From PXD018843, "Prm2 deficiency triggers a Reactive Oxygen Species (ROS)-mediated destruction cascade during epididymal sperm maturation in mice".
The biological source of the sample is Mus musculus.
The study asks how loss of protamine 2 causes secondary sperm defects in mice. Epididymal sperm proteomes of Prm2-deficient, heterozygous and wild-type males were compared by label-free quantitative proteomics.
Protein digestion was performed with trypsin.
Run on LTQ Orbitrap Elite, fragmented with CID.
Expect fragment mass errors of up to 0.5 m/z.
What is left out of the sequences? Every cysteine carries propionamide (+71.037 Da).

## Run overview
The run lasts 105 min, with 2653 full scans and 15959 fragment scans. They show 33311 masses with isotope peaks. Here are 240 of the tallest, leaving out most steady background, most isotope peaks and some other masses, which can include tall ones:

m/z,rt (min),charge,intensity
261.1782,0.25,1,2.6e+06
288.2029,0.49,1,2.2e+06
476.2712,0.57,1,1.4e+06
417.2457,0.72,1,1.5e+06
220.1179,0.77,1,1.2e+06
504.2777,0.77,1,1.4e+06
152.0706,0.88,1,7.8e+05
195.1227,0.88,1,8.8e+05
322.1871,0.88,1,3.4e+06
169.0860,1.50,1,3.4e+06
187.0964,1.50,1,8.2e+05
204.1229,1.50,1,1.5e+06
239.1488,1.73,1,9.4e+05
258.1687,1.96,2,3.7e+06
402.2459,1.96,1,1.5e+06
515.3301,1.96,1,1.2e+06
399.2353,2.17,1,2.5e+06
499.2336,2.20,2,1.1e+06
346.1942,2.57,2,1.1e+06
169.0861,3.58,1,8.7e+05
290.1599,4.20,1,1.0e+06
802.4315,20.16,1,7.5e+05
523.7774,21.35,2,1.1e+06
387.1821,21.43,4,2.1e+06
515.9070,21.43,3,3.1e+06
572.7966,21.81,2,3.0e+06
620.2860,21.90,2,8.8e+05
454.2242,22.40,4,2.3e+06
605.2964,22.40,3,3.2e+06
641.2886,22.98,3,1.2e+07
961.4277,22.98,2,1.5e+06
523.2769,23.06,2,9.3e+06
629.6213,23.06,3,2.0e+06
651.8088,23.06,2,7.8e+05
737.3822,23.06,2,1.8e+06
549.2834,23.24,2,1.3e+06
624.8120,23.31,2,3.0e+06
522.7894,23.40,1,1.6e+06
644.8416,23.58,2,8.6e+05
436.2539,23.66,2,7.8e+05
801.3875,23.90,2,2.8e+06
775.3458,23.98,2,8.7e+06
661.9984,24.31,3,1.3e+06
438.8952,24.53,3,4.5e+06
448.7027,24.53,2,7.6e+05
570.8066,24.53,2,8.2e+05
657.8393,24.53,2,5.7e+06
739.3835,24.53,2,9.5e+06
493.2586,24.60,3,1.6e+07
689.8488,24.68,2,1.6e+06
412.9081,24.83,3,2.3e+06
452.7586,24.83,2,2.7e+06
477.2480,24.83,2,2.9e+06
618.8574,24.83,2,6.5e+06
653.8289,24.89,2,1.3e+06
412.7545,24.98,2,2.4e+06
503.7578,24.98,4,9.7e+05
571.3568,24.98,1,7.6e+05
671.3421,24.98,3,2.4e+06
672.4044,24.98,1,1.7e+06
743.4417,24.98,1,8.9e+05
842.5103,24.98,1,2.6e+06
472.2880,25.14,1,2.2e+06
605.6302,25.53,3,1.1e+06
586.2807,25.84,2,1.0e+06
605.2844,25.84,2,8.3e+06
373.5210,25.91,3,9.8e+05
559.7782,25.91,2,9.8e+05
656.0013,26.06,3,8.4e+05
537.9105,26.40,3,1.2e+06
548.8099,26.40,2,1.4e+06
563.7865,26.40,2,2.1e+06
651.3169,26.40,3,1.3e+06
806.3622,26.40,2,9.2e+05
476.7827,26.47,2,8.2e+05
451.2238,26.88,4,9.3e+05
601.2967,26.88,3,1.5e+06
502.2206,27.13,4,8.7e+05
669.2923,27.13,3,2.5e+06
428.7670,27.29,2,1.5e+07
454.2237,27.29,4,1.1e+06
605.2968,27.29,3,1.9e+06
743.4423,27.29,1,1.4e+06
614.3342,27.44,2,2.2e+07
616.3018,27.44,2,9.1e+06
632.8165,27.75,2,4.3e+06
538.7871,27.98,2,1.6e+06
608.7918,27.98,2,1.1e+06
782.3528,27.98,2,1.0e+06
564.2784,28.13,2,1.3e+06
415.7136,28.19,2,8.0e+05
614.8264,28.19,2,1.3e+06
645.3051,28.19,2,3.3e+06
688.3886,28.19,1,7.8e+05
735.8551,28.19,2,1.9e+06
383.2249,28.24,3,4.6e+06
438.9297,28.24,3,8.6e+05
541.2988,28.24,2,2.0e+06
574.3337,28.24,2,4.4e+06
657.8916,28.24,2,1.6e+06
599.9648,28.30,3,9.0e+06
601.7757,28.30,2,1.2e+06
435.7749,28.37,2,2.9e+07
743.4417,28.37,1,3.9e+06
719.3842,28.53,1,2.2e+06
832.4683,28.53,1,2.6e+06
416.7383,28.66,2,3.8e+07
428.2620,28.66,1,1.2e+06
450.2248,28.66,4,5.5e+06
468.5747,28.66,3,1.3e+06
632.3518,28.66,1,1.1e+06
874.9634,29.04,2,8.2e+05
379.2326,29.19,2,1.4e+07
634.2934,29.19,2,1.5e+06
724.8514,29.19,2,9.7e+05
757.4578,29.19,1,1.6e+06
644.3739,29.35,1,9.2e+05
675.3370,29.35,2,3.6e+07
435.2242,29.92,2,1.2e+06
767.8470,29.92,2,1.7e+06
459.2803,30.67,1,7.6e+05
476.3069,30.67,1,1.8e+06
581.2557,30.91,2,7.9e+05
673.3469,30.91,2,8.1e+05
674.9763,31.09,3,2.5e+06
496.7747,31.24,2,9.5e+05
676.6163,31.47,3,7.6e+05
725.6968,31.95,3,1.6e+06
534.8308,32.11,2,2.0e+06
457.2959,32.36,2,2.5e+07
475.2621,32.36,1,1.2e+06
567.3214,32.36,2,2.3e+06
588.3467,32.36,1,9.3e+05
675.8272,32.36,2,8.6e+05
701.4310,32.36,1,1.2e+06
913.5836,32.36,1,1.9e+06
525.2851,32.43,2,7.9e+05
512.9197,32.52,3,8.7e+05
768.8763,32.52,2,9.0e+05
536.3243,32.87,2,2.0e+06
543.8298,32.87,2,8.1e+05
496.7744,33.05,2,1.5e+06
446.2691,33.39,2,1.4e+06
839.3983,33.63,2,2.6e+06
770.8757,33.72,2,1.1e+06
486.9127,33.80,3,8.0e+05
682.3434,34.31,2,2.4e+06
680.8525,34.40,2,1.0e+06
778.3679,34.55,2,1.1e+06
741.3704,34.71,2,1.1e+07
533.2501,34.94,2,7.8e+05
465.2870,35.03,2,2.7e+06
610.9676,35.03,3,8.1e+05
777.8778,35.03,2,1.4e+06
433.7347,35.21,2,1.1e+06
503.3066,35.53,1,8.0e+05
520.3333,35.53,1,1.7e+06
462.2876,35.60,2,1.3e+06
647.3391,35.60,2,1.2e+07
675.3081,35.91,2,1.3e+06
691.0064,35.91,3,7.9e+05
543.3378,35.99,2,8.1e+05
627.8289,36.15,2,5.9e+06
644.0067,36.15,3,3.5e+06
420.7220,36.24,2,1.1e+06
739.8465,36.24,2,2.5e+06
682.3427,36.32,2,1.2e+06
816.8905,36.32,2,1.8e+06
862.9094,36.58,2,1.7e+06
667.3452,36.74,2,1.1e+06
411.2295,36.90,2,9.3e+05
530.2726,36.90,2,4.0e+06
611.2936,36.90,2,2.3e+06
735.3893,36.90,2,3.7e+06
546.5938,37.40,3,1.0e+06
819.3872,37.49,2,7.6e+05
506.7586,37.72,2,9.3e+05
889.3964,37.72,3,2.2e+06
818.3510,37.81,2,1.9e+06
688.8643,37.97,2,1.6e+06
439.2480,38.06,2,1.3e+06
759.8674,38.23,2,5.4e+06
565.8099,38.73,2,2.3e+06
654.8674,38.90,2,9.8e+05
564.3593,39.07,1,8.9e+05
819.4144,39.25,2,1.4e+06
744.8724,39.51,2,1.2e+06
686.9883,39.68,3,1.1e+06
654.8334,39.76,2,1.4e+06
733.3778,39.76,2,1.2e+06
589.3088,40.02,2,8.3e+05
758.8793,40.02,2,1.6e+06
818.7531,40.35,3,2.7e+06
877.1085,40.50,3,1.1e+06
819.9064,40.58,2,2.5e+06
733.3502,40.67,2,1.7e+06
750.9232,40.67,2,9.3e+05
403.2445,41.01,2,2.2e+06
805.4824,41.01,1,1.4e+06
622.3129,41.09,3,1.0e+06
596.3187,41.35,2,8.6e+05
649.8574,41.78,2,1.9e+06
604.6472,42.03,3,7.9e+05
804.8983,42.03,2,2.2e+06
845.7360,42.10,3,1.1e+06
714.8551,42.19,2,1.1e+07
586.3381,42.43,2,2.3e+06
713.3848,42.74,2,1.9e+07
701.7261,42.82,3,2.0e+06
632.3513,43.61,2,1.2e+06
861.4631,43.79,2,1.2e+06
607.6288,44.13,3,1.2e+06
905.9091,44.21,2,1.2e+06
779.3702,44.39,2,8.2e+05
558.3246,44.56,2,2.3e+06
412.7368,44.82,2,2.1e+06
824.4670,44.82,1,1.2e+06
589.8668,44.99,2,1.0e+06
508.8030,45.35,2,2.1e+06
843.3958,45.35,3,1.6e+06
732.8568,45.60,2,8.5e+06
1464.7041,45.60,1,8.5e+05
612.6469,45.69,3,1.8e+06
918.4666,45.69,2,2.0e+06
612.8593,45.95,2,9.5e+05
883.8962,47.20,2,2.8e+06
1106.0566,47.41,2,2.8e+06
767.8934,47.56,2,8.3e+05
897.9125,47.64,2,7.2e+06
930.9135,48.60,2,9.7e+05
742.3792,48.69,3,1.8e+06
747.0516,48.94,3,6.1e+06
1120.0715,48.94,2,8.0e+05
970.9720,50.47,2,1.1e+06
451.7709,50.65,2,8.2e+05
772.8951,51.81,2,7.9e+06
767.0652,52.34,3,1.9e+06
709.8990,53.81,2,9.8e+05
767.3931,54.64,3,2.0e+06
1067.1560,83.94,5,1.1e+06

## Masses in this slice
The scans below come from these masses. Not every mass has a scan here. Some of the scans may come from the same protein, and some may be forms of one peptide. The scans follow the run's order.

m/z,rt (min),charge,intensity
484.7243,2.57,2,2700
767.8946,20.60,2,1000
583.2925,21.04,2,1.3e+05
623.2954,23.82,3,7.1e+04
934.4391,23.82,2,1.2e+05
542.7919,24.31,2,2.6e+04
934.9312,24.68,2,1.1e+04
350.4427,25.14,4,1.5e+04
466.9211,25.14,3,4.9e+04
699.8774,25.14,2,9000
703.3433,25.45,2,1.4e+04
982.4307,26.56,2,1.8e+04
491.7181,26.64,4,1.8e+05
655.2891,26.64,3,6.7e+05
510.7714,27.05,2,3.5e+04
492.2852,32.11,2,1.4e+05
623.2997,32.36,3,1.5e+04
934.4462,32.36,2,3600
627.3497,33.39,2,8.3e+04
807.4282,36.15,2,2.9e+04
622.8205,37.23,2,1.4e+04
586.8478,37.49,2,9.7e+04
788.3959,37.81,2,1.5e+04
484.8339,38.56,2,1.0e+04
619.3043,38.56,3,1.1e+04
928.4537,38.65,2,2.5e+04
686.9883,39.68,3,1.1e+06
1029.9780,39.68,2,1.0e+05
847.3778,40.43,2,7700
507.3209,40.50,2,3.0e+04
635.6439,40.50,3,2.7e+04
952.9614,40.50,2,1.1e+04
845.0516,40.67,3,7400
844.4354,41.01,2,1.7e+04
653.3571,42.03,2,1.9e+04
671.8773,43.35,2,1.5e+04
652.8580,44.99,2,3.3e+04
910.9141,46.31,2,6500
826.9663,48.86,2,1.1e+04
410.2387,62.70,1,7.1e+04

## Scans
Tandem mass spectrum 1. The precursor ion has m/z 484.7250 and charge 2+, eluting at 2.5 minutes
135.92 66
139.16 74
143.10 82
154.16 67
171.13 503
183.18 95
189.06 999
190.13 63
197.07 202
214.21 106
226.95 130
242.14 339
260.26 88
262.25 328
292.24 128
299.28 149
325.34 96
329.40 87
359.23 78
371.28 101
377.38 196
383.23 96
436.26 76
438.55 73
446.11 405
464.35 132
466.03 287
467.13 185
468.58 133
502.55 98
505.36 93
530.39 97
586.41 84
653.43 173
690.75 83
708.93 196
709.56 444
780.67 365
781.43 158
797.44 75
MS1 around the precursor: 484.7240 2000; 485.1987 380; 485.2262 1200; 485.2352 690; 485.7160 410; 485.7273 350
Sequence: STAGFQDSR
Posterior probability: 98%
Source protein: A-kinase anchor protein 3 (Akap3, O88987)
Interpreted peaks: b2-H2O = 171.13, b2 = 189.06, b3-H2O = 242.14, b3 = 260.26, y2 = 262.25, b4-H2O = 299.28, y3-H2O = 359.23, y3 = 377.38, a5 = 436.26, b5 = 464.35, y4 = 505.36, y6 = 709.56, y7 = 780.67

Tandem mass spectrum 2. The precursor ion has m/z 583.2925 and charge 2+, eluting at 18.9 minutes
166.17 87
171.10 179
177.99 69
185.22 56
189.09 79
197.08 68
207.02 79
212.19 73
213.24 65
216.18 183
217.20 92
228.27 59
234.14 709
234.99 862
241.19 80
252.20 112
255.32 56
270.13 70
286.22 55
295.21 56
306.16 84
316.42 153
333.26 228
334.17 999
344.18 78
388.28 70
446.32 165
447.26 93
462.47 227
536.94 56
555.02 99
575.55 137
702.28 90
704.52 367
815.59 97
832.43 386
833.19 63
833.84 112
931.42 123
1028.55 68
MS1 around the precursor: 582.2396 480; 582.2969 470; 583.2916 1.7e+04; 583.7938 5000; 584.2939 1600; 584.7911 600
Sequence: M[+15.9949]SVQEEIVSK
Posterior probability: 99%
Source protein: Cysteine-rich secretory protein 1 (Crisp1, Q03401)
Interpreted peaks: a2 = 207.02, y2-H2O = 216.18, y2 = 234.14, b2 = 234.99, a3 = 306.16, y3 = 333.26, b3 = 334.17, y4 = 446.32, b4 = 462.47, y5 = 575.55, b6-H2O = 702.28, y6 = 704.52, y7-NH3 or b7-H2O = 815.59, y7 = 832.43, y8 = 931.42

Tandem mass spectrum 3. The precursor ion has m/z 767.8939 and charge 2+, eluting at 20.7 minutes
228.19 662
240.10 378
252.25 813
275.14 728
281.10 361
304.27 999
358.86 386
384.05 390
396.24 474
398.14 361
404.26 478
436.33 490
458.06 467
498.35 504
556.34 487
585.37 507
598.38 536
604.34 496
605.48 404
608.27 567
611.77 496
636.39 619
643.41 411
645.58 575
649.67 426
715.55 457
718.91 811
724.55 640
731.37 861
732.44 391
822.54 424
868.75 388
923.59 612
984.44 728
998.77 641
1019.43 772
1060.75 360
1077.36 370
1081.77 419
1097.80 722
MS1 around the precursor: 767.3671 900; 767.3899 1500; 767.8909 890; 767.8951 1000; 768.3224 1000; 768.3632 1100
Sequence: NLSENSVSVEAEKK via the M+1 peak
Posterior probability: 25%
Source protein: Arrestin domain-containing protein 5 (Arrdc5, Q497K5), if the peptide is right
Interpreted peaks: b2 = 228.19, y2 = 275.14, y3 = 404.26, y5 = 604.34

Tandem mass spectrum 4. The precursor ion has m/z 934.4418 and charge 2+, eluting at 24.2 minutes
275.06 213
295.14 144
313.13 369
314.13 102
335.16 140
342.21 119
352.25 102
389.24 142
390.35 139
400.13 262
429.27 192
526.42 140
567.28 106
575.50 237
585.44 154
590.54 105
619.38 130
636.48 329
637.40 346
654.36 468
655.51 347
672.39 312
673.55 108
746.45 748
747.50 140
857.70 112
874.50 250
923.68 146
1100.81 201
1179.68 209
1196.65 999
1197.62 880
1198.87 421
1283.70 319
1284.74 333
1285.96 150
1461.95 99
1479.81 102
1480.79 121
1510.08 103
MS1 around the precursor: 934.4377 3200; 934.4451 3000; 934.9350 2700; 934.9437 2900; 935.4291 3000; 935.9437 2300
Sequence: GSQSPQSPPGAQGNWNQK
Posterior probability: 99%
Source protein: Sperm mitochondrial-associated cysteine-rich protein (Smcp, P15265)
Interpreted peaks: y2 = 275.06, b4-H2O = 342.21, y3 = 389.24, a5 = 429.27, b6-H2O = 567.28, y4 = 575.50, b6 = 585.44, b7-H2O = 654.36, b7 = 672.39, b7 M+1 = 673.55, y6 = 746.45, y6 M+1 = 747.50, y7 = 874.50, b10 = 923.68, b13 = 1179.68, y11 = 1196.65, y11 M+1 = 1197.62, y12 = 1283.70, b15 = 1479.81

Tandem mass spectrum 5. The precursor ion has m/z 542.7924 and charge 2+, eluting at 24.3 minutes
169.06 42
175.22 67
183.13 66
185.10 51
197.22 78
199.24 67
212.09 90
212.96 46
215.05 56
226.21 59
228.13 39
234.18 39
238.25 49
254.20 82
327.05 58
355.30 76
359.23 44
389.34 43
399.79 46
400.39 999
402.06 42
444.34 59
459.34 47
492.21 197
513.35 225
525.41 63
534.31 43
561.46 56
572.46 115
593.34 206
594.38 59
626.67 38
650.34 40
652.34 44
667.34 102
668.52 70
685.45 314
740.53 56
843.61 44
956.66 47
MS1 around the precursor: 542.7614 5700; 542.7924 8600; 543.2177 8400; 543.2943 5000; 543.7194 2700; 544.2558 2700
Sequence: DTQGGLIPAGR
Posterior probability: 99%
Source protein: Zonadhesin (Zan, O88799)
Interpreted peaks: y1 = 175.22, b2-H2O = 199.24, y4 = 400.39, b5 = 459.34, y5 = 513.35, b6 = 572.46, b7-H2O = 667.34, b7 = 685.45, y8 = 740.53

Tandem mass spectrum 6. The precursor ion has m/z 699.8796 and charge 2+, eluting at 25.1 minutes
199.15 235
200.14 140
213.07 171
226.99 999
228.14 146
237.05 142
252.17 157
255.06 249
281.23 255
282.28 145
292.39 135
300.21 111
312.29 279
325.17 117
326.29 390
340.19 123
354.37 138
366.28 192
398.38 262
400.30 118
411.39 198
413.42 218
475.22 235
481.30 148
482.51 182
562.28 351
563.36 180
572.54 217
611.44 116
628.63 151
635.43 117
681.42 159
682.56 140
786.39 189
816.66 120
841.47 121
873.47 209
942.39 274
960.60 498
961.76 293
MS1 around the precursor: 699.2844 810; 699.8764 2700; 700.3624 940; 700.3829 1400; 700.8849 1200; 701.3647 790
Sequence: IIVLSSSHSYHR
Posterior probability: 99%
Source protein: Proteasome assembly chaperone 2 (Psmg2, Q9EST4)
Interpreted peaks: a2 = 199.15, y2 = 312.29, b3 = 326.29, a4 = 411.39, y3 = 475.22, y4 = 562.28, y6 = 786.39, y7 = 873.47, y8 = 960.60, y8 M+1 = 961.76

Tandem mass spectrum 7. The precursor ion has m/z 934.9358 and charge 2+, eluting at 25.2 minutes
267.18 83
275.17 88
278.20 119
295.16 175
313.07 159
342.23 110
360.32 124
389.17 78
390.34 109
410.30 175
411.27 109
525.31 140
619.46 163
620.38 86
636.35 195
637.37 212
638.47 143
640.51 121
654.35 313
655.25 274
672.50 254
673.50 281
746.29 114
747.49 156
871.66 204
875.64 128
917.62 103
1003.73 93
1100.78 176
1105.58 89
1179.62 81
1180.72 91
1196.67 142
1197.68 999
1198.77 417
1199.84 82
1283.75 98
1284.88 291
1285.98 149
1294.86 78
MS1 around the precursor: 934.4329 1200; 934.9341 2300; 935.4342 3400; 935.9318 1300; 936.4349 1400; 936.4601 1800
Sequence: GSQSPQSPPGAQ[+0.9840]GNWNQK
Posterior probability: 40%
Lower-ranked matches: GSQSPQSPPGAQGN[+0.9840]WNQK (confidence 35%); GSQSPQSPPGAQGNWN[+0.9840]QK (confidence 20%)
Too few site-determining ions to place the modification firmly.
Source protein: Sperm mitochondrial-associated cysteine-rich protein (Smcp, P15265)
Interpreted peaks under the best match: y2 = 275.17, b4-H2O = 342.23, b4 = 360.32, y3 = 389.17, b7-H2O = 654.35, b7 = 672.50, y7 = 875.64, y9 = 1003.73, y10 = 1100.78, b12-H2O = 1105.58, b13 = 1180.72, y11 = 1197.68, y11 M+1 = 1198.77, y12 = 1284.88, y12 M+1 = 1285.98, b14 = 1294.86

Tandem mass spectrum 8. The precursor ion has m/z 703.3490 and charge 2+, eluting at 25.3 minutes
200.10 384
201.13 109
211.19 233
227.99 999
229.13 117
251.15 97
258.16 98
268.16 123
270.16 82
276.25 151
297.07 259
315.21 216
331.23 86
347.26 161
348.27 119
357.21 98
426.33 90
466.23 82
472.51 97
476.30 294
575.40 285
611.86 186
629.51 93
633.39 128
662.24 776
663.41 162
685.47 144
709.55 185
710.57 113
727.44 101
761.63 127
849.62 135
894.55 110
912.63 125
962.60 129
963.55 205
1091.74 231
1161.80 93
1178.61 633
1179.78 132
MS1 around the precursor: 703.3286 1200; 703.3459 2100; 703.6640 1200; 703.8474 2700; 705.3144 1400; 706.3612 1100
Sequence: NLSENSVSVEAEK
Posterior probability: 90%
Source protein: Arrestin domain-containing protein 5 (Arrdc5, Q497K5)
Interpreted peaks: a2 = 200.10, b2-NH3 = 211.19, y2-H2O = 258.16, y2 = 276.25, b3 = 315.21, y3 = 347.26, b4-H2O = 426.33, y4 = 476.30, y5 = 575.40, y6 = 662.24, y6 M+1 = 663.41, b7-NH3 = 727.44, y9 = 962.60, y11 = 1178.61, y11 M+1 = 1179.78

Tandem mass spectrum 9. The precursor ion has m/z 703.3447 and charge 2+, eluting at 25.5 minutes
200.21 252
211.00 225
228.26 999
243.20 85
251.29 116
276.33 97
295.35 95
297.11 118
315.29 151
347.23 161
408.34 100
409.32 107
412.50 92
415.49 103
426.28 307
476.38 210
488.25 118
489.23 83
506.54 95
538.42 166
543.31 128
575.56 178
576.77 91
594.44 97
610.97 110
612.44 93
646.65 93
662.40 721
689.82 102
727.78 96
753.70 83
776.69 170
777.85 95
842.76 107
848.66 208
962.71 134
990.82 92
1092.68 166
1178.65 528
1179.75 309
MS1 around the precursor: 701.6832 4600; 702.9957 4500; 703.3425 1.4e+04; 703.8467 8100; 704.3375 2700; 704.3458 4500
The same precursor as scan 8 and at about the same time. The peaks in common include scan 8's b3, y2, y3, y4, y5, y6, y9 and y11.
Sequence: NLSENSVSVEAEK
Posterior probability: 99%
Source protein: Arrestin domain-containing protein 5 (Arrdc5, Q497K5)
Interpreted peaks: a2 = 200.21, b2 = 228.26, y2 = 276.33, b3 = 315.29, y3 = 347.23, b4-H2O = 426.28, y4 = 476.38, y5 = 575.56, y12 2+ = 646.65, y6 = 662.40, y8 = 848.66, y9 = 962.71, y11 = 1178.65, y11 M+1 = 1179.75

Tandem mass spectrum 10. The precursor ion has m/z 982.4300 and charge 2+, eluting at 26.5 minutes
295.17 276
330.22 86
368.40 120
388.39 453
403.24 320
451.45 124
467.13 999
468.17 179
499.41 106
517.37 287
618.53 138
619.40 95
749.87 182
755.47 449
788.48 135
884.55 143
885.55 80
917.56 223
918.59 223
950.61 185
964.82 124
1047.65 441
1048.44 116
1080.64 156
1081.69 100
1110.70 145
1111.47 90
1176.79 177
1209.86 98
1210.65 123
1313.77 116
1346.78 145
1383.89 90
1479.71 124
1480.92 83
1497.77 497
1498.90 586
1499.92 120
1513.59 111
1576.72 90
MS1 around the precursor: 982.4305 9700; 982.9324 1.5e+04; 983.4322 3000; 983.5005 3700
Sequence: FM[+15.9949]GDPSHEYEHTELQK
Posterior probability: 99%
Source protein: Radial spoke head protein 9 homolog (Rsph9, Q9D9V4)
Interpreted peaks: b2 = 295.17, y3 = 388.39, b4 = 467.13, b4 M+1 = 468.17, y4-H2O = 499.41, y4 = 517.37, y5 = 618.53, y6 = 755.47, b7 = 788.48, y7 = 884.55, y7 M+1 = 885.55, b8 = 917.56, y8 = 1047.65, b9 = 1080.64, b9 M+1 = 1081.69, y9 = 1176.79, y10 = 1313.77, b11 = 1346.78, y12-H2O = 1479.71, y12 = 1497.77, b13 = 1576.72

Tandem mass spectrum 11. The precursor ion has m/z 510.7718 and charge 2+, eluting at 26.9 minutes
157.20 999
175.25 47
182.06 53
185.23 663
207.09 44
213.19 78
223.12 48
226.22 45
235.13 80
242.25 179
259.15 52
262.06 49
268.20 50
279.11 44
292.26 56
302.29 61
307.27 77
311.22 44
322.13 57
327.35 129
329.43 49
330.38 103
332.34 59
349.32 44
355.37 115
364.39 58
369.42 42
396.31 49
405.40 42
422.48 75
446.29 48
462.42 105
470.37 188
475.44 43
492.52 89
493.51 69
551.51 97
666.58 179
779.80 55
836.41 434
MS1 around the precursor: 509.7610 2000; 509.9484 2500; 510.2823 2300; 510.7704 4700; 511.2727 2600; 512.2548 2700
Sequence: AIGIDPGYSK
Posterior probability: 75%
Source protein: Small glutamine-rich tetratricopeptide repeat-containing protein alpha (Sgta, Q8BJU0), if the peptide is right
Interpreted peaks: a2 = 157.20, b2 = 185.23, b3 = 242.25, a4 = 327.35, b4 = 355.37, b5 = 470.37, y9 2+ = 475.44, y5 = 551.51, y6 = 666.58, y8 = 836.41

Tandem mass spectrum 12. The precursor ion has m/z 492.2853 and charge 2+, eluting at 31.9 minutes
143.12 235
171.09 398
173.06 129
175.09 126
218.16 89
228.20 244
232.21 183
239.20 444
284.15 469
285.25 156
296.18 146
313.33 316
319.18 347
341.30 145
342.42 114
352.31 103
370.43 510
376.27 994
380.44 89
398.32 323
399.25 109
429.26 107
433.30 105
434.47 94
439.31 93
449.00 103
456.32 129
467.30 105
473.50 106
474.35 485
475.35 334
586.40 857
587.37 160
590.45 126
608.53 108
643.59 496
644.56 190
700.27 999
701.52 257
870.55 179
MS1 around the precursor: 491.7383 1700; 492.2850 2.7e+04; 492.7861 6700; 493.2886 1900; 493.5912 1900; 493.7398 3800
Sequence: LGLGGPIGSGR
Posterior probability: 99%
Source protein: Epimerase family protein SDR39U1 (Sdr39u1, Q5M8N4)
Interpreted peaks: a2 = 143.12, b2 = 171.09, y1 = 175.09, y2 = 232.21, b3 = 284.15, a4 or y7-H2O 2+ = 313.33, y3 = 319.18, b4 = 341.30, y4 = 376.27, b5 = 398.32, b5 M+1 = 399.25, y6 = 586.40, y6 M+1 = 587.37, b7-H2O = 590.45, b7 = 608.53, y7 = 643.59, y7 M+1 = 644.56, y8 = 700.27, y10 = 870.55

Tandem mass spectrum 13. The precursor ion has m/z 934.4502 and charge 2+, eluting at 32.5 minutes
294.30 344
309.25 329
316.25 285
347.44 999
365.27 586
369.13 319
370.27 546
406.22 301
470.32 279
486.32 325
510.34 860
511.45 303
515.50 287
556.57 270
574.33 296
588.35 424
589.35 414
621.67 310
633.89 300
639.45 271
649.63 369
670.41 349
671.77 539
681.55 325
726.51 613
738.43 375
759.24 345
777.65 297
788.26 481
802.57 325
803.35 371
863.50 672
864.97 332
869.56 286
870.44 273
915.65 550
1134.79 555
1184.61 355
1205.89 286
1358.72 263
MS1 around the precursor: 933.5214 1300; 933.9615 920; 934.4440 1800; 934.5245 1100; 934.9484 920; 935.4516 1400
Sequence: NSSVAM[+15.9949]GASLAHSEYSLK
Posterior probability: 90%
Source protein: Copper homeostasis protein cutC homolog (Cutc, Q9D8X1)
Interpreted peaks: y3 = 347.44, b4-H2O = 370.27, y4 = 510.34, y4 M+1 = 511.45, y9-H2O 2+ = 515.50, b6-H2O = 588.35, y5 = 639.45, y6 = 726.51, y7 = 863.50, y10 = 1134.79, y11 = 1205.89, b14 = 1358.72

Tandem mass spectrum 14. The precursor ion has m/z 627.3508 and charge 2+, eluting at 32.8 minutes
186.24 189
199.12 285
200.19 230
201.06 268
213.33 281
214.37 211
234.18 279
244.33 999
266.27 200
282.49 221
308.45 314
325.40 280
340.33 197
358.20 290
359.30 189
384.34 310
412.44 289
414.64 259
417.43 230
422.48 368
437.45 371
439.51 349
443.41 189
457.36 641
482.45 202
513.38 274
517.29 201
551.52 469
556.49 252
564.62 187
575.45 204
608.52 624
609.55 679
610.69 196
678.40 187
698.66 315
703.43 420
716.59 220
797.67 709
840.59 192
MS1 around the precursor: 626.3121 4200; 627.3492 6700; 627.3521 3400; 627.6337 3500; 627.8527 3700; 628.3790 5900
Sequence: ASAQVVM[+15.9949]PPIPK
Posterior probability: 90%
Source protein: Protein FAM78A (Fam78a, Q8C552)
Interpreted peaks: y2 = 244.33, b4-H2O or y3-NH3 = 340.33, b4 = 358.20, y4-NH3 = 437.45, b5 = 457.36, y5 = 551.52, b6 = 556.49, y6 = 698.66, b7 = 703.43, y7 = 797.67

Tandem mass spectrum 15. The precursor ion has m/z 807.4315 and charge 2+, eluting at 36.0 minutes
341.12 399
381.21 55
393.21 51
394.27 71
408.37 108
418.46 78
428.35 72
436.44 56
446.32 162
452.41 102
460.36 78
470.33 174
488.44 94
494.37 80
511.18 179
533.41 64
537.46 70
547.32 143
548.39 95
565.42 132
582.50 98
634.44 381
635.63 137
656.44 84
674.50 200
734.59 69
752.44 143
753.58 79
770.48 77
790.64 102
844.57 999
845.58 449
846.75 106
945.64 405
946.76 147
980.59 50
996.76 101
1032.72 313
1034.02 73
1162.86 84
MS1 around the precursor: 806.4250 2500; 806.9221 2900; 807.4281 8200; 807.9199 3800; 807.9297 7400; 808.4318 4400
Sequence: IGAPNESTPISTGTLR
Posterior probability: 90%
Source protein: Protein STPG3 (Stpg3, A2RSX4)
Interpreted peaks: y4-H2O = 428.35, b5-NH3 = 436.44, y4 = 446.32, y5 = 547.32, b6-NH3 = 565.42, b6 = 582.50, y6 = 634.44, y6 M+1 = 635.63, b8-H2O = 752.44, b8-H2O M+1 = 753.58, b8 = 770.48, y8 = 844.57, y8 M+1 = 845.58, y9 = 945.64, y9 M+1 = 946.76, b10 = 980.59, y10 = 1032.72

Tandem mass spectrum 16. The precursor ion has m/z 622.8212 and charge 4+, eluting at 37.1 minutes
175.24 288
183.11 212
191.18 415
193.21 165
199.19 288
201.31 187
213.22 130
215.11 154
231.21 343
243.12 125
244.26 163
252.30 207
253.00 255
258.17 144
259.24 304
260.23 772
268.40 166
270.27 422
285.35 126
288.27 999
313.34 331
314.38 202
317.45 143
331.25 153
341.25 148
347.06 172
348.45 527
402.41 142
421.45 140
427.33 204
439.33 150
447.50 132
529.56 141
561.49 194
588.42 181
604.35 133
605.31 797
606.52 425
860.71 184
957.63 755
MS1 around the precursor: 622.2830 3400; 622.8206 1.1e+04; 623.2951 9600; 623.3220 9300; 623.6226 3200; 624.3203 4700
Sequence: not identified

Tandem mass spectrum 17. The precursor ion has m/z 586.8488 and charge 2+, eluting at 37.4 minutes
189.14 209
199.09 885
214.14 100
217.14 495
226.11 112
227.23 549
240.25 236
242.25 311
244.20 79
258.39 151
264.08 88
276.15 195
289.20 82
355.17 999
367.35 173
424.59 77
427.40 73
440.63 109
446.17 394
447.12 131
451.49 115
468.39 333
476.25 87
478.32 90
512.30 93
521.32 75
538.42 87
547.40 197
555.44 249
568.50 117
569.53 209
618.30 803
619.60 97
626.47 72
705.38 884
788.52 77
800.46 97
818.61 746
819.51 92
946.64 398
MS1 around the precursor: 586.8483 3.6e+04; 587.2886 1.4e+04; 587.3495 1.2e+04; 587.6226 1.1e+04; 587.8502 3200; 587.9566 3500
Sequence: LLQLSATAVEK
Posterior probability: 99%
Source protein: A-kinase anchor protein 3 (Akap3, O88987)
Interpreted peaks: a2 = 199.09, b2 = 227.23, y2 = 276.15, b3 = 355.17, y4 = 446.17, y4 M+1 = 447.12, b4-NH3 = 451.49, b4 = 468.39, y10-H2O 2+ = 521.32, b5-NH3 = 538.42, y5 = 547.40, b5 = 555.44, y6 = 618.30, b6 = 626.47, y7 = 705.38, y8-H2O = 800.46, y8 = 818.61, y8 M+1 = 819.51, y9 = 946.64

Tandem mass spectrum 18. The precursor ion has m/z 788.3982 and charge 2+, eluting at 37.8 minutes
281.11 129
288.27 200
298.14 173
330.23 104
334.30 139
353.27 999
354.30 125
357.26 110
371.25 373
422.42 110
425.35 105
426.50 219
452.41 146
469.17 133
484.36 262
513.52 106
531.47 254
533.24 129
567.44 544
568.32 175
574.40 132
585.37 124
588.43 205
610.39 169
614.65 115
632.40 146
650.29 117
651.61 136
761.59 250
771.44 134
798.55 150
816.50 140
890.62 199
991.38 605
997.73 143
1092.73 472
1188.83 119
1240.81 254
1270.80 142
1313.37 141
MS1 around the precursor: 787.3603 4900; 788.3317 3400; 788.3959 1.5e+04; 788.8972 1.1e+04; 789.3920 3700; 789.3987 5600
Sequence: EIQLTTEETNELR
Posterior probability: 99%
Source protein: Predicted gene, 21190 (Gm21190, A0A0G2JGJ6)
Interpreted peaks: y2 = 288.27, b3-H2O = 353.27, b3 = 371.25, b4 = 484.36, y4 = 531.47, b5-H2O = 567.44, b5 = 585.37, y5 = 632.40, y6 = 761.59, b7-NH3 = 798.55, y7 = 890.62, y8 = 991.38, y9 = 1092.73, b11-H2O = 1270.80

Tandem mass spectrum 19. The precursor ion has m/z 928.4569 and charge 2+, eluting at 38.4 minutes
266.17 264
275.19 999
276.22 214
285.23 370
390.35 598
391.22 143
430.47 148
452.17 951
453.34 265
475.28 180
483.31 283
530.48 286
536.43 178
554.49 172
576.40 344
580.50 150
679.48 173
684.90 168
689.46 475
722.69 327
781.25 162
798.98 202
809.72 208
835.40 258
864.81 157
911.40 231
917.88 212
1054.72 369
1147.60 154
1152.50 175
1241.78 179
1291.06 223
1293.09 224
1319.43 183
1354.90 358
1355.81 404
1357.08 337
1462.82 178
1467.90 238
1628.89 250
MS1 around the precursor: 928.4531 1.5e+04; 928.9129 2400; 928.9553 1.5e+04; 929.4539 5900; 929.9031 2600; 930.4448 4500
Sequence: VQPPAADM[+15.9949]NQVIWDQK
Posterior probability: 90%
Source protein: GLI pathogenesis-related 1 like 3 (Glipr1l3, A0A1W2P7V2)
Interpreted peaks: y2 = 275.19, y3 = 390.35, y3 M+1 = 391.22, b5-H2O = 475.28, a6 = 536.43, y4 = 576.40, y9-H2O 2+ = 580.50, b7 = 679.48, y5 = 689.46, y14 = 1628.89

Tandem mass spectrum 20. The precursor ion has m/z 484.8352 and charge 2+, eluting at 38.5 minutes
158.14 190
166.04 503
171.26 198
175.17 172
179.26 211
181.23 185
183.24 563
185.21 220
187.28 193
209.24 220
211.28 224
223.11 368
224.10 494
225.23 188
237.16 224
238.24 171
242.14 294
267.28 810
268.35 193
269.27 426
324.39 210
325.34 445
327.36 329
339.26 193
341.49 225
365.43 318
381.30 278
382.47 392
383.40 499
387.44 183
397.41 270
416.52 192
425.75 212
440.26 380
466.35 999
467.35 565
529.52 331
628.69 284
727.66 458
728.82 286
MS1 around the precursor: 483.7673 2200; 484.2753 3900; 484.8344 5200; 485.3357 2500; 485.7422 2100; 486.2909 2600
Sequence: KLVVLQLR
Posterior probability: 95%
Source protein: Proteasome assembly chaperone 2 (Psmg2, Q9EST4)
Interpreted peaks: y1 = 175.17, b2 = 242.14, b3-NH3 = 324.39, b3 = 341.49, y3 = 416.52, y4 = 529.52, y5 = 628.69, y6 = 727.66

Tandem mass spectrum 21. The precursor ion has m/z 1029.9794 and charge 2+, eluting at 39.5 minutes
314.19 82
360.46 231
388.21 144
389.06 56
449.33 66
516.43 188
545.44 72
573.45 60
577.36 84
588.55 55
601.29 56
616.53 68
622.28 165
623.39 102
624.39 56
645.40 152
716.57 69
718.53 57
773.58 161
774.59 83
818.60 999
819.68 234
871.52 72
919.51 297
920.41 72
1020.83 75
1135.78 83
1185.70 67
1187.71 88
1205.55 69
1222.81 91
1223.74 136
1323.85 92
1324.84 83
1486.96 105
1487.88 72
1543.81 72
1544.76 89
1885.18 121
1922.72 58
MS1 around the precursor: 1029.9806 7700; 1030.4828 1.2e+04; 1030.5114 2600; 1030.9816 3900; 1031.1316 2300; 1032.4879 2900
Sequence: IQTTEYTSDTTPVFDQGR
Posterior probability: 90%
Source protein: Testis-specific expressed protein 55 (Tex55, A6X8Z9)
Interpreted peaks: y3 = 360.46, a5 = 545.44, b5 = 573.45, y5 = 622.28, b6-H2O = 718.53, y7 = 818.60, y8 = 919.51, y8 M+1 = 920.41, y9 = 1020.83, y10 = 1135.78, y11 = 1222.81, b11-H2O = 1223.74, y12 = 1323.85, y12 M+1 = 1324.84, y13 = 1486.96, y13 M+1 = 1487.88, b17 = 1885.18

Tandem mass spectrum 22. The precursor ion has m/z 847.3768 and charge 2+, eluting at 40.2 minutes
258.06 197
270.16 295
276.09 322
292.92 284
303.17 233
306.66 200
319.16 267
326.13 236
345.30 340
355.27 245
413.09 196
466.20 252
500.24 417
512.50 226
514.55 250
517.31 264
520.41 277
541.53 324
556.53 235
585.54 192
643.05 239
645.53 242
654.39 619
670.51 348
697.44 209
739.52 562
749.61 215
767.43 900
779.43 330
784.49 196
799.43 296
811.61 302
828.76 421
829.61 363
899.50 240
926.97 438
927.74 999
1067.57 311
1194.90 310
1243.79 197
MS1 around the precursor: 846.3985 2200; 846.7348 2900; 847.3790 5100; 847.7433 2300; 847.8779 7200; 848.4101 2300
Sequence: [-17.0265]-QSSVDPGIQEGM[+15.9949]FGSR
Posterior probability: 90%
Source protein: Uncharacterized protein (4933402J07Rik, Q3V0R6)
Interpreted peaks: a3 = 258.06, y3 = 319.16, y4 = 466.20, b5 = 500.24, b7 = 654.39, y6 = 670.51, b8-H2O = 749.61, b8 = 767.43, y7 = 799.43, y8 = 927.74, y11 = 1194.90

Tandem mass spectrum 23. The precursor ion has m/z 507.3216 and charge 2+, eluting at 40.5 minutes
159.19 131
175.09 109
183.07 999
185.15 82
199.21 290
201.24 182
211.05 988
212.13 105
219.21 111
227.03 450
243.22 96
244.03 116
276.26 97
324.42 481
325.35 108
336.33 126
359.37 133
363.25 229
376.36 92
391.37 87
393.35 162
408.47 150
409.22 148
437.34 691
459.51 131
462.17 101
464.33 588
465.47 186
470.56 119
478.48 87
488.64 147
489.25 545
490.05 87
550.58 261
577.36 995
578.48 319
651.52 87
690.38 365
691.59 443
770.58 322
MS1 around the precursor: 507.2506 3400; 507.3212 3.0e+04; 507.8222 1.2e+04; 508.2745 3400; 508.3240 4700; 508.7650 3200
Sequence: LPIIITSTR
Posterior probability: 99%
Source protein: Arrestin domain-containing protein 5 (Arrdc5, Q497K5)
Interpreted peaks: y1 = 175.09, a2 = 183.07, b2 = 211.05, y2 = 276.26, b3 = 324.42, y3 = 363.25, b4 = 437.34, y4 = 464.33, y4 M+1 = 465.47, b5 = 550.58, y5 = 577.36, y5 M+1 = 578.48, b6 = 651.52, y6 = 690.38

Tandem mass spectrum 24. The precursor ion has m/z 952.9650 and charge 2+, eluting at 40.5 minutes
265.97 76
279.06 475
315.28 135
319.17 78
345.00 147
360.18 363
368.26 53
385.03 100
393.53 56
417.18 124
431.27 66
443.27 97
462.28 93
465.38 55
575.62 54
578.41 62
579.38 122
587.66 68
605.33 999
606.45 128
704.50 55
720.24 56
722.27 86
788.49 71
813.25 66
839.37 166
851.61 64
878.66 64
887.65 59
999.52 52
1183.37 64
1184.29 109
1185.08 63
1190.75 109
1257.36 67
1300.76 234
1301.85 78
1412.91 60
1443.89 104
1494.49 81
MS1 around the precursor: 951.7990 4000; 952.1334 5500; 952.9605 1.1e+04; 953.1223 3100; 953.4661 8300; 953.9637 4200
Sequence: AGAFDPYPAHSADPYVVK
Posterior probability: 90%
Source protein: Cilia-and flagella-associated protein 96 (Cfap96, Q3U1D9)
Interpreted peaks: a4 = 319.17, y3 = 345.00, b5 = 462.28, y5 = 605.33, y5 M+1 = 606.45, b7-H2O = 704.50, y6 = 720.24, b7 = 722.27, y8 = 878.66, a10 = 999.52, b13 = 1300.76, b13 M+1 = 1301.85, y13 = 1443.89

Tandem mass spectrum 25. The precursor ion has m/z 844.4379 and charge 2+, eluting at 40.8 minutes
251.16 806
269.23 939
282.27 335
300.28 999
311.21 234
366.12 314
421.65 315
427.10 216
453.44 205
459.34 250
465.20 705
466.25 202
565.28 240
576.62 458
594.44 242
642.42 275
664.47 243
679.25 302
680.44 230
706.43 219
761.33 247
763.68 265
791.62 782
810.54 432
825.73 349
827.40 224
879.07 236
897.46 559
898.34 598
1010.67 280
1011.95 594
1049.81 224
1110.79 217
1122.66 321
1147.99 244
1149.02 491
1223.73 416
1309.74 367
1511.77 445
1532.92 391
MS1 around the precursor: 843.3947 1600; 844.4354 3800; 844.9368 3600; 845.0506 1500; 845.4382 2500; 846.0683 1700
Sequence: GELIQHISSEEPVLH
Posterior probability: 99%
Source protein: L-lactate dehydrogenase (Ldhal6b, Q8BVP2)
Interpreted peaks: y2-H2O = 251.16, y2 = 269.23, b3-H2O = 282.27, b3 = 300.28, y4 = 465.20, y4 M+1 = 466.25, y5 = 594.44, y6-NH3 = 706.43, b7 = 791.62, y7 = 810.54, y8 = 897.46, y9 = 1010.67, b11 = 1223.73, b14 = 1532.92

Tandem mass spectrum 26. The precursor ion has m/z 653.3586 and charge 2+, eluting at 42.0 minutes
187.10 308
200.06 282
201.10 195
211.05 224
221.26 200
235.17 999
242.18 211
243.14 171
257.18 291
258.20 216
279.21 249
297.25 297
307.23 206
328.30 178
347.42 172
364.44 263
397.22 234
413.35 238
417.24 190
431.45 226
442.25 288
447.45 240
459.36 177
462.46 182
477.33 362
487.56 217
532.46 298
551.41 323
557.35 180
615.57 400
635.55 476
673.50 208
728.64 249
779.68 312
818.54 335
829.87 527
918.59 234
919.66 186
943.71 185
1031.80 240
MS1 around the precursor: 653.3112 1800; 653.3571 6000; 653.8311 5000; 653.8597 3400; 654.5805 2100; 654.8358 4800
Sequence: SM[+15.9949]EITLQVLQK
Posterior probability: 99%
Source protein: Uncharacterized protein C12orf60 homolog (Q810N5)
Interpreted peaks: b2 = 235.17, b3 = 364.44, b4-H2O = 459.36, b4 = 477.33, y4 = 487.56, y5 = 615.57, b6-H2O = 673.50, y6 = 728.64, y7 = 829.87, b8 = 918.59, b9 = 1031.80

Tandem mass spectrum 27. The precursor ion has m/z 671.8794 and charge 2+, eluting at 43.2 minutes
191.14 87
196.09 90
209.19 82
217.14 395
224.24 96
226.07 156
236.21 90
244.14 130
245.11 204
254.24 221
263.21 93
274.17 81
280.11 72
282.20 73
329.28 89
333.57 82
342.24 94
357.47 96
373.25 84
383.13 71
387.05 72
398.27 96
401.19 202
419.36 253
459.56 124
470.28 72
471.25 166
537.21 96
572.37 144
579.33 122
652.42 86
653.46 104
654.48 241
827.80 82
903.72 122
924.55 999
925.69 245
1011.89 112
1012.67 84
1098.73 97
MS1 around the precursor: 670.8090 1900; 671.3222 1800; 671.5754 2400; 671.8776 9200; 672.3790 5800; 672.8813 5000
Sequence: FPSSPGVVIQGVR
Posterior probability: 99%
Source protein: Protein STPG3 (Stpg3, A2RSX4)
Interpreted peaks: a2 = 217.14, b2 = 245.11, y2 = 274.17, b4-H2O = 401.19, b4 = 419.36, y4 = 459.56, y5 = 572.37, b7-H2O or y6-NH3 = 654.48, y8 = 827.80, y9 = 924.55, y9 M+1 = 925.69, y10 = 1011.89, y11 = 1098.73

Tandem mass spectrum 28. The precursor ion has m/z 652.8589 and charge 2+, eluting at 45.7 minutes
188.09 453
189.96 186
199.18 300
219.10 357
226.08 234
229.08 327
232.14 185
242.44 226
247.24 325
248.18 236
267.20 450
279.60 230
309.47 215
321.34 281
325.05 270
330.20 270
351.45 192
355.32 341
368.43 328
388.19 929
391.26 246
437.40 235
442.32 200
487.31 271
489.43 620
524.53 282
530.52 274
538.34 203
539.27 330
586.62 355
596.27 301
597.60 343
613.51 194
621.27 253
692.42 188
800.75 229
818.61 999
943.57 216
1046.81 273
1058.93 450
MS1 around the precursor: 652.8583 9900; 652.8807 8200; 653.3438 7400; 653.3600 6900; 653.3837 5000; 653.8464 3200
Sequence: VFDEEVVVQIK
Posterior probability: 95%
Source protein: Radial spoke head protein 9 homolog (Rsph9, Q9D9V4)
Interpreted peaks: a2 = 219.10, y2-H2O = 242.44, b2 = 247.24, y3 = 388.19, y4 = 487.31, y5 = 586.62, b7 = 818.61, y8 = 943.57, y9 = 1058.93

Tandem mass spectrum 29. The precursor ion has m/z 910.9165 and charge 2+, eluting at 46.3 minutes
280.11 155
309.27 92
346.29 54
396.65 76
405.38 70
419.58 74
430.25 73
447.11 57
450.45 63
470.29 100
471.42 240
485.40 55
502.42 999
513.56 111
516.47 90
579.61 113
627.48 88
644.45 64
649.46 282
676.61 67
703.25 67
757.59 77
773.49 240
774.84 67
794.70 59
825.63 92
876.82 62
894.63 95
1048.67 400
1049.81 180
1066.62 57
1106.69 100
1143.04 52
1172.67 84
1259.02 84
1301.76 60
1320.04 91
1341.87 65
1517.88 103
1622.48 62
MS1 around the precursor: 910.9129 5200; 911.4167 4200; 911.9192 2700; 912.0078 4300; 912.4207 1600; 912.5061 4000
Sequence: [+42.0106]-TEVVEDTENLM[+15.9949]PTER
Posterior probability: 99%
Source protein: Uncharacterized protein (4933402J07Rik, Q3V0R6)
Interpreted peaks: y3 = 405.38, b4 = 471.42, y4-NH3 = 485.40, y4 = 502.42, y5 = 649.46, y9 = 1106.69, b10 = 1172.67, b11-H2O = 1301.76, b13 = 1517.88

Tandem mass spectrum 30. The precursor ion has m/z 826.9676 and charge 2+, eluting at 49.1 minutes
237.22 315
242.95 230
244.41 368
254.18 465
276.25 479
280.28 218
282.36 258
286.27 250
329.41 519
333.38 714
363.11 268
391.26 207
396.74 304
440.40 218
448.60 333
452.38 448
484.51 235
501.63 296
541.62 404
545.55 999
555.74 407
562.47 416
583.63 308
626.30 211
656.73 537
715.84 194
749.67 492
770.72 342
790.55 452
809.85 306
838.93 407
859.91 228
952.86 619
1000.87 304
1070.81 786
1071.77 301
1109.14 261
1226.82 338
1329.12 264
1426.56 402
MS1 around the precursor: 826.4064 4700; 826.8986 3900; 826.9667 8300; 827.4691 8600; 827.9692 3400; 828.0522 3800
Sequence: ILVTGVAYYQPSLTK
Posterior probability: 95%
Source protein: Epimerase family protein SDR39U1 (Sdr39u1, Q5M8N4)
Interpreted peaks: y4 = 448.60, b5 = 484.51, y5 = 545.55, b6 = 583.63, y14 2+ = 770.72, y9 = 1070.81, y9 M+1 = 1071.77, y11 = 1226.82

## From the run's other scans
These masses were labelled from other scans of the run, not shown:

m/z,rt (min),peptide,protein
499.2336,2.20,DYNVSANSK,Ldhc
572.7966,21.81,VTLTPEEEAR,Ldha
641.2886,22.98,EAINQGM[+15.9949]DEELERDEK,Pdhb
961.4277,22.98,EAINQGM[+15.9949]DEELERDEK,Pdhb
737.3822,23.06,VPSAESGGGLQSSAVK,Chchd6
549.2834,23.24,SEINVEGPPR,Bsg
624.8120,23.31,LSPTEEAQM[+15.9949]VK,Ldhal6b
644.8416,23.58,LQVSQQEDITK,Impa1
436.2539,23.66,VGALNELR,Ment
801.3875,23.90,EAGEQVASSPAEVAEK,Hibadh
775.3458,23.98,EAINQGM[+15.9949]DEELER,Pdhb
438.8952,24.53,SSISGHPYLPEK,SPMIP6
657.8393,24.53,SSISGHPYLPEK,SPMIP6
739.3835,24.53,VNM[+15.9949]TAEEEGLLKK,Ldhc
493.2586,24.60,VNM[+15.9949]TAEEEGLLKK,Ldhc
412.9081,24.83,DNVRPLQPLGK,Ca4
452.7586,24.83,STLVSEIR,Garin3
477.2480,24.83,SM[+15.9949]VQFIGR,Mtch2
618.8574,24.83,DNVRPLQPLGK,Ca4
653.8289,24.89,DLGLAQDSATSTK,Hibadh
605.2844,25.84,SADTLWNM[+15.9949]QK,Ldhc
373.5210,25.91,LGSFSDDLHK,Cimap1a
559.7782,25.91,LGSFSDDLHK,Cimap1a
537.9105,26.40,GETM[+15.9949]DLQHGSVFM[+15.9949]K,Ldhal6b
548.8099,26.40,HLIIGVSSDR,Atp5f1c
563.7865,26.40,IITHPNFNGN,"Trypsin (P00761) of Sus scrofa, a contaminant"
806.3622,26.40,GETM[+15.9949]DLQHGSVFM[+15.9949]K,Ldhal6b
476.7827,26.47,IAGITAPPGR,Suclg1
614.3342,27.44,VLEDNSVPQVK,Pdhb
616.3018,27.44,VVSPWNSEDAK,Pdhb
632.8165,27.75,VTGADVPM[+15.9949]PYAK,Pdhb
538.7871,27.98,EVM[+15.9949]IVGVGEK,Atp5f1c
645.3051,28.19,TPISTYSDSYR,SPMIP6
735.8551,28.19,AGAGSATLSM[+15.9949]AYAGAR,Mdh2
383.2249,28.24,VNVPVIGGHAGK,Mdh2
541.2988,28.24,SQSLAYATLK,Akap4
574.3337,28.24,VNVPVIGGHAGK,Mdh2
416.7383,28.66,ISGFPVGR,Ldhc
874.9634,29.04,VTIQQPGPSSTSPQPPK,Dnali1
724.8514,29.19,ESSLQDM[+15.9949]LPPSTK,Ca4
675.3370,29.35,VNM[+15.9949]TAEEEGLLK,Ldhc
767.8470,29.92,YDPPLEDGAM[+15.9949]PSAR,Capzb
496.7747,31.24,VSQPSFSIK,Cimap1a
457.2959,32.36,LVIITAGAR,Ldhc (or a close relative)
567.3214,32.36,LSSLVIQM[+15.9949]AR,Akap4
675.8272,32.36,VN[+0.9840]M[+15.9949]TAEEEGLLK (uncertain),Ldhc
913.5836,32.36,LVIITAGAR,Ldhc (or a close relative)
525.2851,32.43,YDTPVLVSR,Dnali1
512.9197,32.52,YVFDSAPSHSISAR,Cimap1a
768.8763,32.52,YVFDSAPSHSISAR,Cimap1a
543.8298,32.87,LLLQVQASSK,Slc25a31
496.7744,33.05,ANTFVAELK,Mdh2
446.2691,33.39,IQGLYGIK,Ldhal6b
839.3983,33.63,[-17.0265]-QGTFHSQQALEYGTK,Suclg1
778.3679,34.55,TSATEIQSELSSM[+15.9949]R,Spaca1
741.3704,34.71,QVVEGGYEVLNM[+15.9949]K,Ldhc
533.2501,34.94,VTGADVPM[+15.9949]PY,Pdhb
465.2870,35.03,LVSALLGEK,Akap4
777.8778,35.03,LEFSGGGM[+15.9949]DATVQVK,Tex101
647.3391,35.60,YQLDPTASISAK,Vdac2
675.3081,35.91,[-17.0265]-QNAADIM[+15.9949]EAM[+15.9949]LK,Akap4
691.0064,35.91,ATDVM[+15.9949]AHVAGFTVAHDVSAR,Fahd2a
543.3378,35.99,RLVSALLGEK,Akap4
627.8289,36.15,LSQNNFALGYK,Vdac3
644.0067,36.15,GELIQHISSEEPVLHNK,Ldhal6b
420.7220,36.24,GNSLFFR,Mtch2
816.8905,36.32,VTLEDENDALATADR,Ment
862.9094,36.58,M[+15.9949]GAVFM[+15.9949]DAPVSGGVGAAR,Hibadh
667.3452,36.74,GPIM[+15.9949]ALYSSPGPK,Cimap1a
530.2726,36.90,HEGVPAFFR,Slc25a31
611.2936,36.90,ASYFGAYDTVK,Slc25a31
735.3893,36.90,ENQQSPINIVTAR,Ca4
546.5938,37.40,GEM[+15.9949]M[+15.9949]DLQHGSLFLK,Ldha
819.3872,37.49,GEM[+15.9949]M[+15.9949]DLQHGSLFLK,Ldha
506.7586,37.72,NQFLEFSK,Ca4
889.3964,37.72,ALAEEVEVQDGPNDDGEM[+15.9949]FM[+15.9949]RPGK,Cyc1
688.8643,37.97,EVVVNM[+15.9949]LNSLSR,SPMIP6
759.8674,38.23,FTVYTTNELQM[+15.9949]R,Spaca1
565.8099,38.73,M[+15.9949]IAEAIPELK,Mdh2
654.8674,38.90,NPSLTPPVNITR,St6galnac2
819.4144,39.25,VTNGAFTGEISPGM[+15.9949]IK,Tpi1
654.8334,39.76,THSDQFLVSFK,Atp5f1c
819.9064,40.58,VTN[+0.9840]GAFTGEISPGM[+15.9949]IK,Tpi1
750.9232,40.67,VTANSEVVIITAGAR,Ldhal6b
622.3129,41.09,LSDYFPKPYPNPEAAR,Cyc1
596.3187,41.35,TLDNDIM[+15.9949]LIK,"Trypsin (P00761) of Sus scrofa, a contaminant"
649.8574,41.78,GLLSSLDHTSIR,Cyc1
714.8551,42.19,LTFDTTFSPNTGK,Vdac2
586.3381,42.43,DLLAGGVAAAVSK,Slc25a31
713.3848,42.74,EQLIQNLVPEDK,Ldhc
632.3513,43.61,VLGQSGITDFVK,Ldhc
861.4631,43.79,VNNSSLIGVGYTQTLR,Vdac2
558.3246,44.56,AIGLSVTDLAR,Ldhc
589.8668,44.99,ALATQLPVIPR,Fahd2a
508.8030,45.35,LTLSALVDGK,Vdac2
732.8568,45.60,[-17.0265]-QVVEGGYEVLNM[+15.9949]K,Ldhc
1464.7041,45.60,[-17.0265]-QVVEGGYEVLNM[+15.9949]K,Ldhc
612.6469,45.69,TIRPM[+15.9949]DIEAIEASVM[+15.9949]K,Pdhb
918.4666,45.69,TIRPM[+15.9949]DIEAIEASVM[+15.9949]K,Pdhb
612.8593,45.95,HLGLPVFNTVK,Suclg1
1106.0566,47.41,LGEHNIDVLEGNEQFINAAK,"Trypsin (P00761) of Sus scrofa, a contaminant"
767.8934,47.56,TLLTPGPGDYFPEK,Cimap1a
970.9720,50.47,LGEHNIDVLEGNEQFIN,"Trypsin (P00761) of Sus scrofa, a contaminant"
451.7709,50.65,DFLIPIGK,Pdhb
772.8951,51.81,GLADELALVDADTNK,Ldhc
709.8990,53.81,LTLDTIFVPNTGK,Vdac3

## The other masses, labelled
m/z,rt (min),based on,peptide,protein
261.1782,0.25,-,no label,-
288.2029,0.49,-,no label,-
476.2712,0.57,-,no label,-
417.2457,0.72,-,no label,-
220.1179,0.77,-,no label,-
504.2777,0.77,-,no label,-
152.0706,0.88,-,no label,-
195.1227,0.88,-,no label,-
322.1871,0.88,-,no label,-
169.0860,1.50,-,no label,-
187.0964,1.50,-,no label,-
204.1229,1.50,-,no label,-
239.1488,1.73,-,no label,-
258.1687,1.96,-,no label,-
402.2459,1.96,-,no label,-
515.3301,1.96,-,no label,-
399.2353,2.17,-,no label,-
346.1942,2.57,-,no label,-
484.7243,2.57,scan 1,STAGFQDSR,Akap3
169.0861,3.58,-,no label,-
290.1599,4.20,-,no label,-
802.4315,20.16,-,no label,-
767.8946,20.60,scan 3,NLSENSVSVEAEKK via the M+1 peak (only a guess),"Arrdc5, if the peptide is right"
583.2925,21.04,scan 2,M[+15.9949]SVQEEIVSK,Crisp1
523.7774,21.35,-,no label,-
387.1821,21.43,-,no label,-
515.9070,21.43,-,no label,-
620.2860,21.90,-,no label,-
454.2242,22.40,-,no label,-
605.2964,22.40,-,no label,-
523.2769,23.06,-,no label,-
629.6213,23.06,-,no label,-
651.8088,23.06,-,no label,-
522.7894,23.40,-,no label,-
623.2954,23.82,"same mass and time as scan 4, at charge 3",GSQSPQSPPGAQGNWNQK,Smcp
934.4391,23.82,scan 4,GSQSPQSPPGAQGNWNQK,Smcp
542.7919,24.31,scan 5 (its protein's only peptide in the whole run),DTQGGLIPAGR,Zan (rests on one peptide)
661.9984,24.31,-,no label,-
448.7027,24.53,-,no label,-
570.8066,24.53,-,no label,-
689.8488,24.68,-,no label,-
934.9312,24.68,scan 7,GSQSPQSPPGAQ[+0.9840]GNWNQK (site uncertain),Smcp
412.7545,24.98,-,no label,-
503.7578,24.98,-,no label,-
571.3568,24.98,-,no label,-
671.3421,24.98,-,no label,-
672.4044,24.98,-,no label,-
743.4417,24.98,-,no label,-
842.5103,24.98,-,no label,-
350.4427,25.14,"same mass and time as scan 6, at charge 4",IIVLSSSHSYHR,Psmg2
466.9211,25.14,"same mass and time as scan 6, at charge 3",IIVLSSSHSYHR,Psmg2
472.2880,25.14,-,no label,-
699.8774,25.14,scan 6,IIVLSSSHSYHR,Psmg2
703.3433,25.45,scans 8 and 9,NLSENSVSVEAEK,Arrdc5
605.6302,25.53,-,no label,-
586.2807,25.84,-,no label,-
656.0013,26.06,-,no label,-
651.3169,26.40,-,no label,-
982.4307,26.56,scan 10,FM[+15.9949]GDPSHEYEHTELQK,Rsph9
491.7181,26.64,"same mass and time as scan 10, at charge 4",FM[+15.9949]GDPSHEYEHTELQK,Rsph9
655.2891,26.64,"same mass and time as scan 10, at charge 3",FM[+15.9949]GDPSHEYEHTELQK,Rsph9
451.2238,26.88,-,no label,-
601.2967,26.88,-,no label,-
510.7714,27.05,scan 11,AIGIDPGYSK (uncertain),"Sgta, if the peptide is right"
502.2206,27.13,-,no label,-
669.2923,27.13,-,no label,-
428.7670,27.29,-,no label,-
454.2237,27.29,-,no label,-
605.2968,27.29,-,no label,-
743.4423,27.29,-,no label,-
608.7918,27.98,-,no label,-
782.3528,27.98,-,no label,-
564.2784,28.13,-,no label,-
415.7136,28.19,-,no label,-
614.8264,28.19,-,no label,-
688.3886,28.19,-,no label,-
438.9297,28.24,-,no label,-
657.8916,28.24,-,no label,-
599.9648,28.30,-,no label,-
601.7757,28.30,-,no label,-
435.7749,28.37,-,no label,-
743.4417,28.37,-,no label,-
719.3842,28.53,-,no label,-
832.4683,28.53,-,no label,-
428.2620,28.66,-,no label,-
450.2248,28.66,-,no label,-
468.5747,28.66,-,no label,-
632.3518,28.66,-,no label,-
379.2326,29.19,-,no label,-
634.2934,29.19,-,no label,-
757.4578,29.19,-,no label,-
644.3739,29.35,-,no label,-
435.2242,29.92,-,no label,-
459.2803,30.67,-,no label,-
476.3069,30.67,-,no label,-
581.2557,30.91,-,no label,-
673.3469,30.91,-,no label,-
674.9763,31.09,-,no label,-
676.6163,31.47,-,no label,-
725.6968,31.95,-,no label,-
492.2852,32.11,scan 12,LGLGGPIGSGR,Sdr39u1
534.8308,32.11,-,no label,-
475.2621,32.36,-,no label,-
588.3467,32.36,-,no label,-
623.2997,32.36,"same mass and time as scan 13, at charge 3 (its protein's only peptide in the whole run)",NSSVAM[+15.9949]GASLAHSEYSLK,Cutc (rests on one peptide)
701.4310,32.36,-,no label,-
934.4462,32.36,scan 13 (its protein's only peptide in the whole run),NSSVAM[+15.9949]GASLAHSEYSLK,Cutc (rests on one peptide)
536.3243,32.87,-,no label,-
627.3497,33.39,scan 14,ASAQVVM[+15.9949]PPIPK,Fam78a
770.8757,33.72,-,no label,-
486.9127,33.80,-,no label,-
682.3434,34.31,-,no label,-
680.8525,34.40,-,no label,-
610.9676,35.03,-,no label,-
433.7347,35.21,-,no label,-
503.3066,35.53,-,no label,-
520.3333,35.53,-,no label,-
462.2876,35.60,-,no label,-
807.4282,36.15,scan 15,IGAPNESTPISTGTLR,Stpg3
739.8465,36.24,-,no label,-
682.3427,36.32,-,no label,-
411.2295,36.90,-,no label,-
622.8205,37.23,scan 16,no label,-
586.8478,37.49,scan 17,LLQLSATAVEK,Akap3
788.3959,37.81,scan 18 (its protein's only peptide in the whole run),EIQLTTEETNELR,"Predicted gene, 21190 (A0A0G2JGJ6) (rests on one peptide)"
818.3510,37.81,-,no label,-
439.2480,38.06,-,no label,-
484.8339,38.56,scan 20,KLVVLQLR,Psmg2
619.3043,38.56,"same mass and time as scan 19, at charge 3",VQPPAADM[+15.9949]NQVIWDQK,Glipr1l3
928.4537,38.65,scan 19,VQPPAADM[+15.9949]NQVIWDQK,Glipr1l3
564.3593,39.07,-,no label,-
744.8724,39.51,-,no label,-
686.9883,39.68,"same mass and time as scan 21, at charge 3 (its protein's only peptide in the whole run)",IQTTEYTSDTTPVFDQGR,Tex55 (rests on one peptide)
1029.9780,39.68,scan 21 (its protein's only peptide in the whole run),IQTTEYTSDTTPVFDQGR,Tex55 (rests on one peptide)
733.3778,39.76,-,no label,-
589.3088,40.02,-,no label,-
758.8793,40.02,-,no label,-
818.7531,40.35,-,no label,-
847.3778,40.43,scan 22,[-17.0265]-QSSVDPGIQEGM[+15.9949]FGSR,Uncharacterized protein (Q3V0R6)
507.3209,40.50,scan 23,LPIIITSTR,Arrdc5
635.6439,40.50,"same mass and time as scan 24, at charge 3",AGAFDPYPAHSADPYVVK,Cfap96
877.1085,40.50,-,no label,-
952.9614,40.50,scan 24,AGAFDPYPAHSADPYVVK,Cfap96
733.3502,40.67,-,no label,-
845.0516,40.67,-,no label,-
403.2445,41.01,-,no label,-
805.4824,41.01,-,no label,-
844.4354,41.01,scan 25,GELIQHISSEEPVLH,Ldhal6b
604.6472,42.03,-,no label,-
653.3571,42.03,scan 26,SM[+15.9949]EITLQVLQK,Uncharacterized protein C12orf60 homolog (Q810N5)
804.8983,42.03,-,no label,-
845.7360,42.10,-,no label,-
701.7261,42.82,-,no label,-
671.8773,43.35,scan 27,FPSSPGVVIQGVR,Stpg3
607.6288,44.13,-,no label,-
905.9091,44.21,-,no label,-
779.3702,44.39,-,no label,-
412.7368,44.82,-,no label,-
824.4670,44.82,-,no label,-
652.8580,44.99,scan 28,VFDEEVVVQIK,Rsph9
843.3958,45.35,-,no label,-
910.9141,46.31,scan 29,[+42.0106]-TEVVEDTENLM[+15.9949]PTER,Uncharacterized protein (Q3V0R6)
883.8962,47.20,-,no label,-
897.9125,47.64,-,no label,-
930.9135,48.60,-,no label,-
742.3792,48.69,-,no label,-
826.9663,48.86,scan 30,ILVTGVAYYQPSLTK,Sdr39u1
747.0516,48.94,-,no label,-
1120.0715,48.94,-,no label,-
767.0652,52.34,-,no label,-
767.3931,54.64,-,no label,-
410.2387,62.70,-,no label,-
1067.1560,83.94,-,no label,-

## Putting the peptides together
- Scans 1 and 17: 2 peptides of A-kinase anchor protein 3 (Akap3, O88987). These scans cover residues 52-60 and 814-824 of its 864 residues.
- Scans 6 and 20: 2 peptides of Proteasome assembly chaperone 2 (Psmg2, Q9EST4). These scans cover residues 84-91 and 118-129 of its 264 residues.
- Scans 8, 9 and 23: 2 peptides of Arrestin domain-containing protein 5 (Arrdc5, Q497K5). These scans cover residues 150-162 and 298-306 of its 325 residues. Scan 3 may belong here too.
- Scans 10 and 28: 2 peptides of Radial spoke head protein 9 homolog (Rsph9, Q9D9V4). These scans cover residues 103-118 and 125-135 of its 276 residues.
- Scans 12 and 30: 2 peptides of Epimerase family protein SDR39U1 (Sdr39u1, Q5M8N4). These scans cover residues 104-118 and 177-187 of its 293 residues.
- Scans 15 and 27: 2 peptides of Protein STPG3 (Stpg3, A2RSX4). These scans cover residues 72-87 and 281-293 of its 306 residues.
- Scans 22 and 29: 2 peptides of Uncharacterized protein (4933402J07Rik, Q3V0R6). These scans cover residues 2-16 and 159-174 of its 283 residues.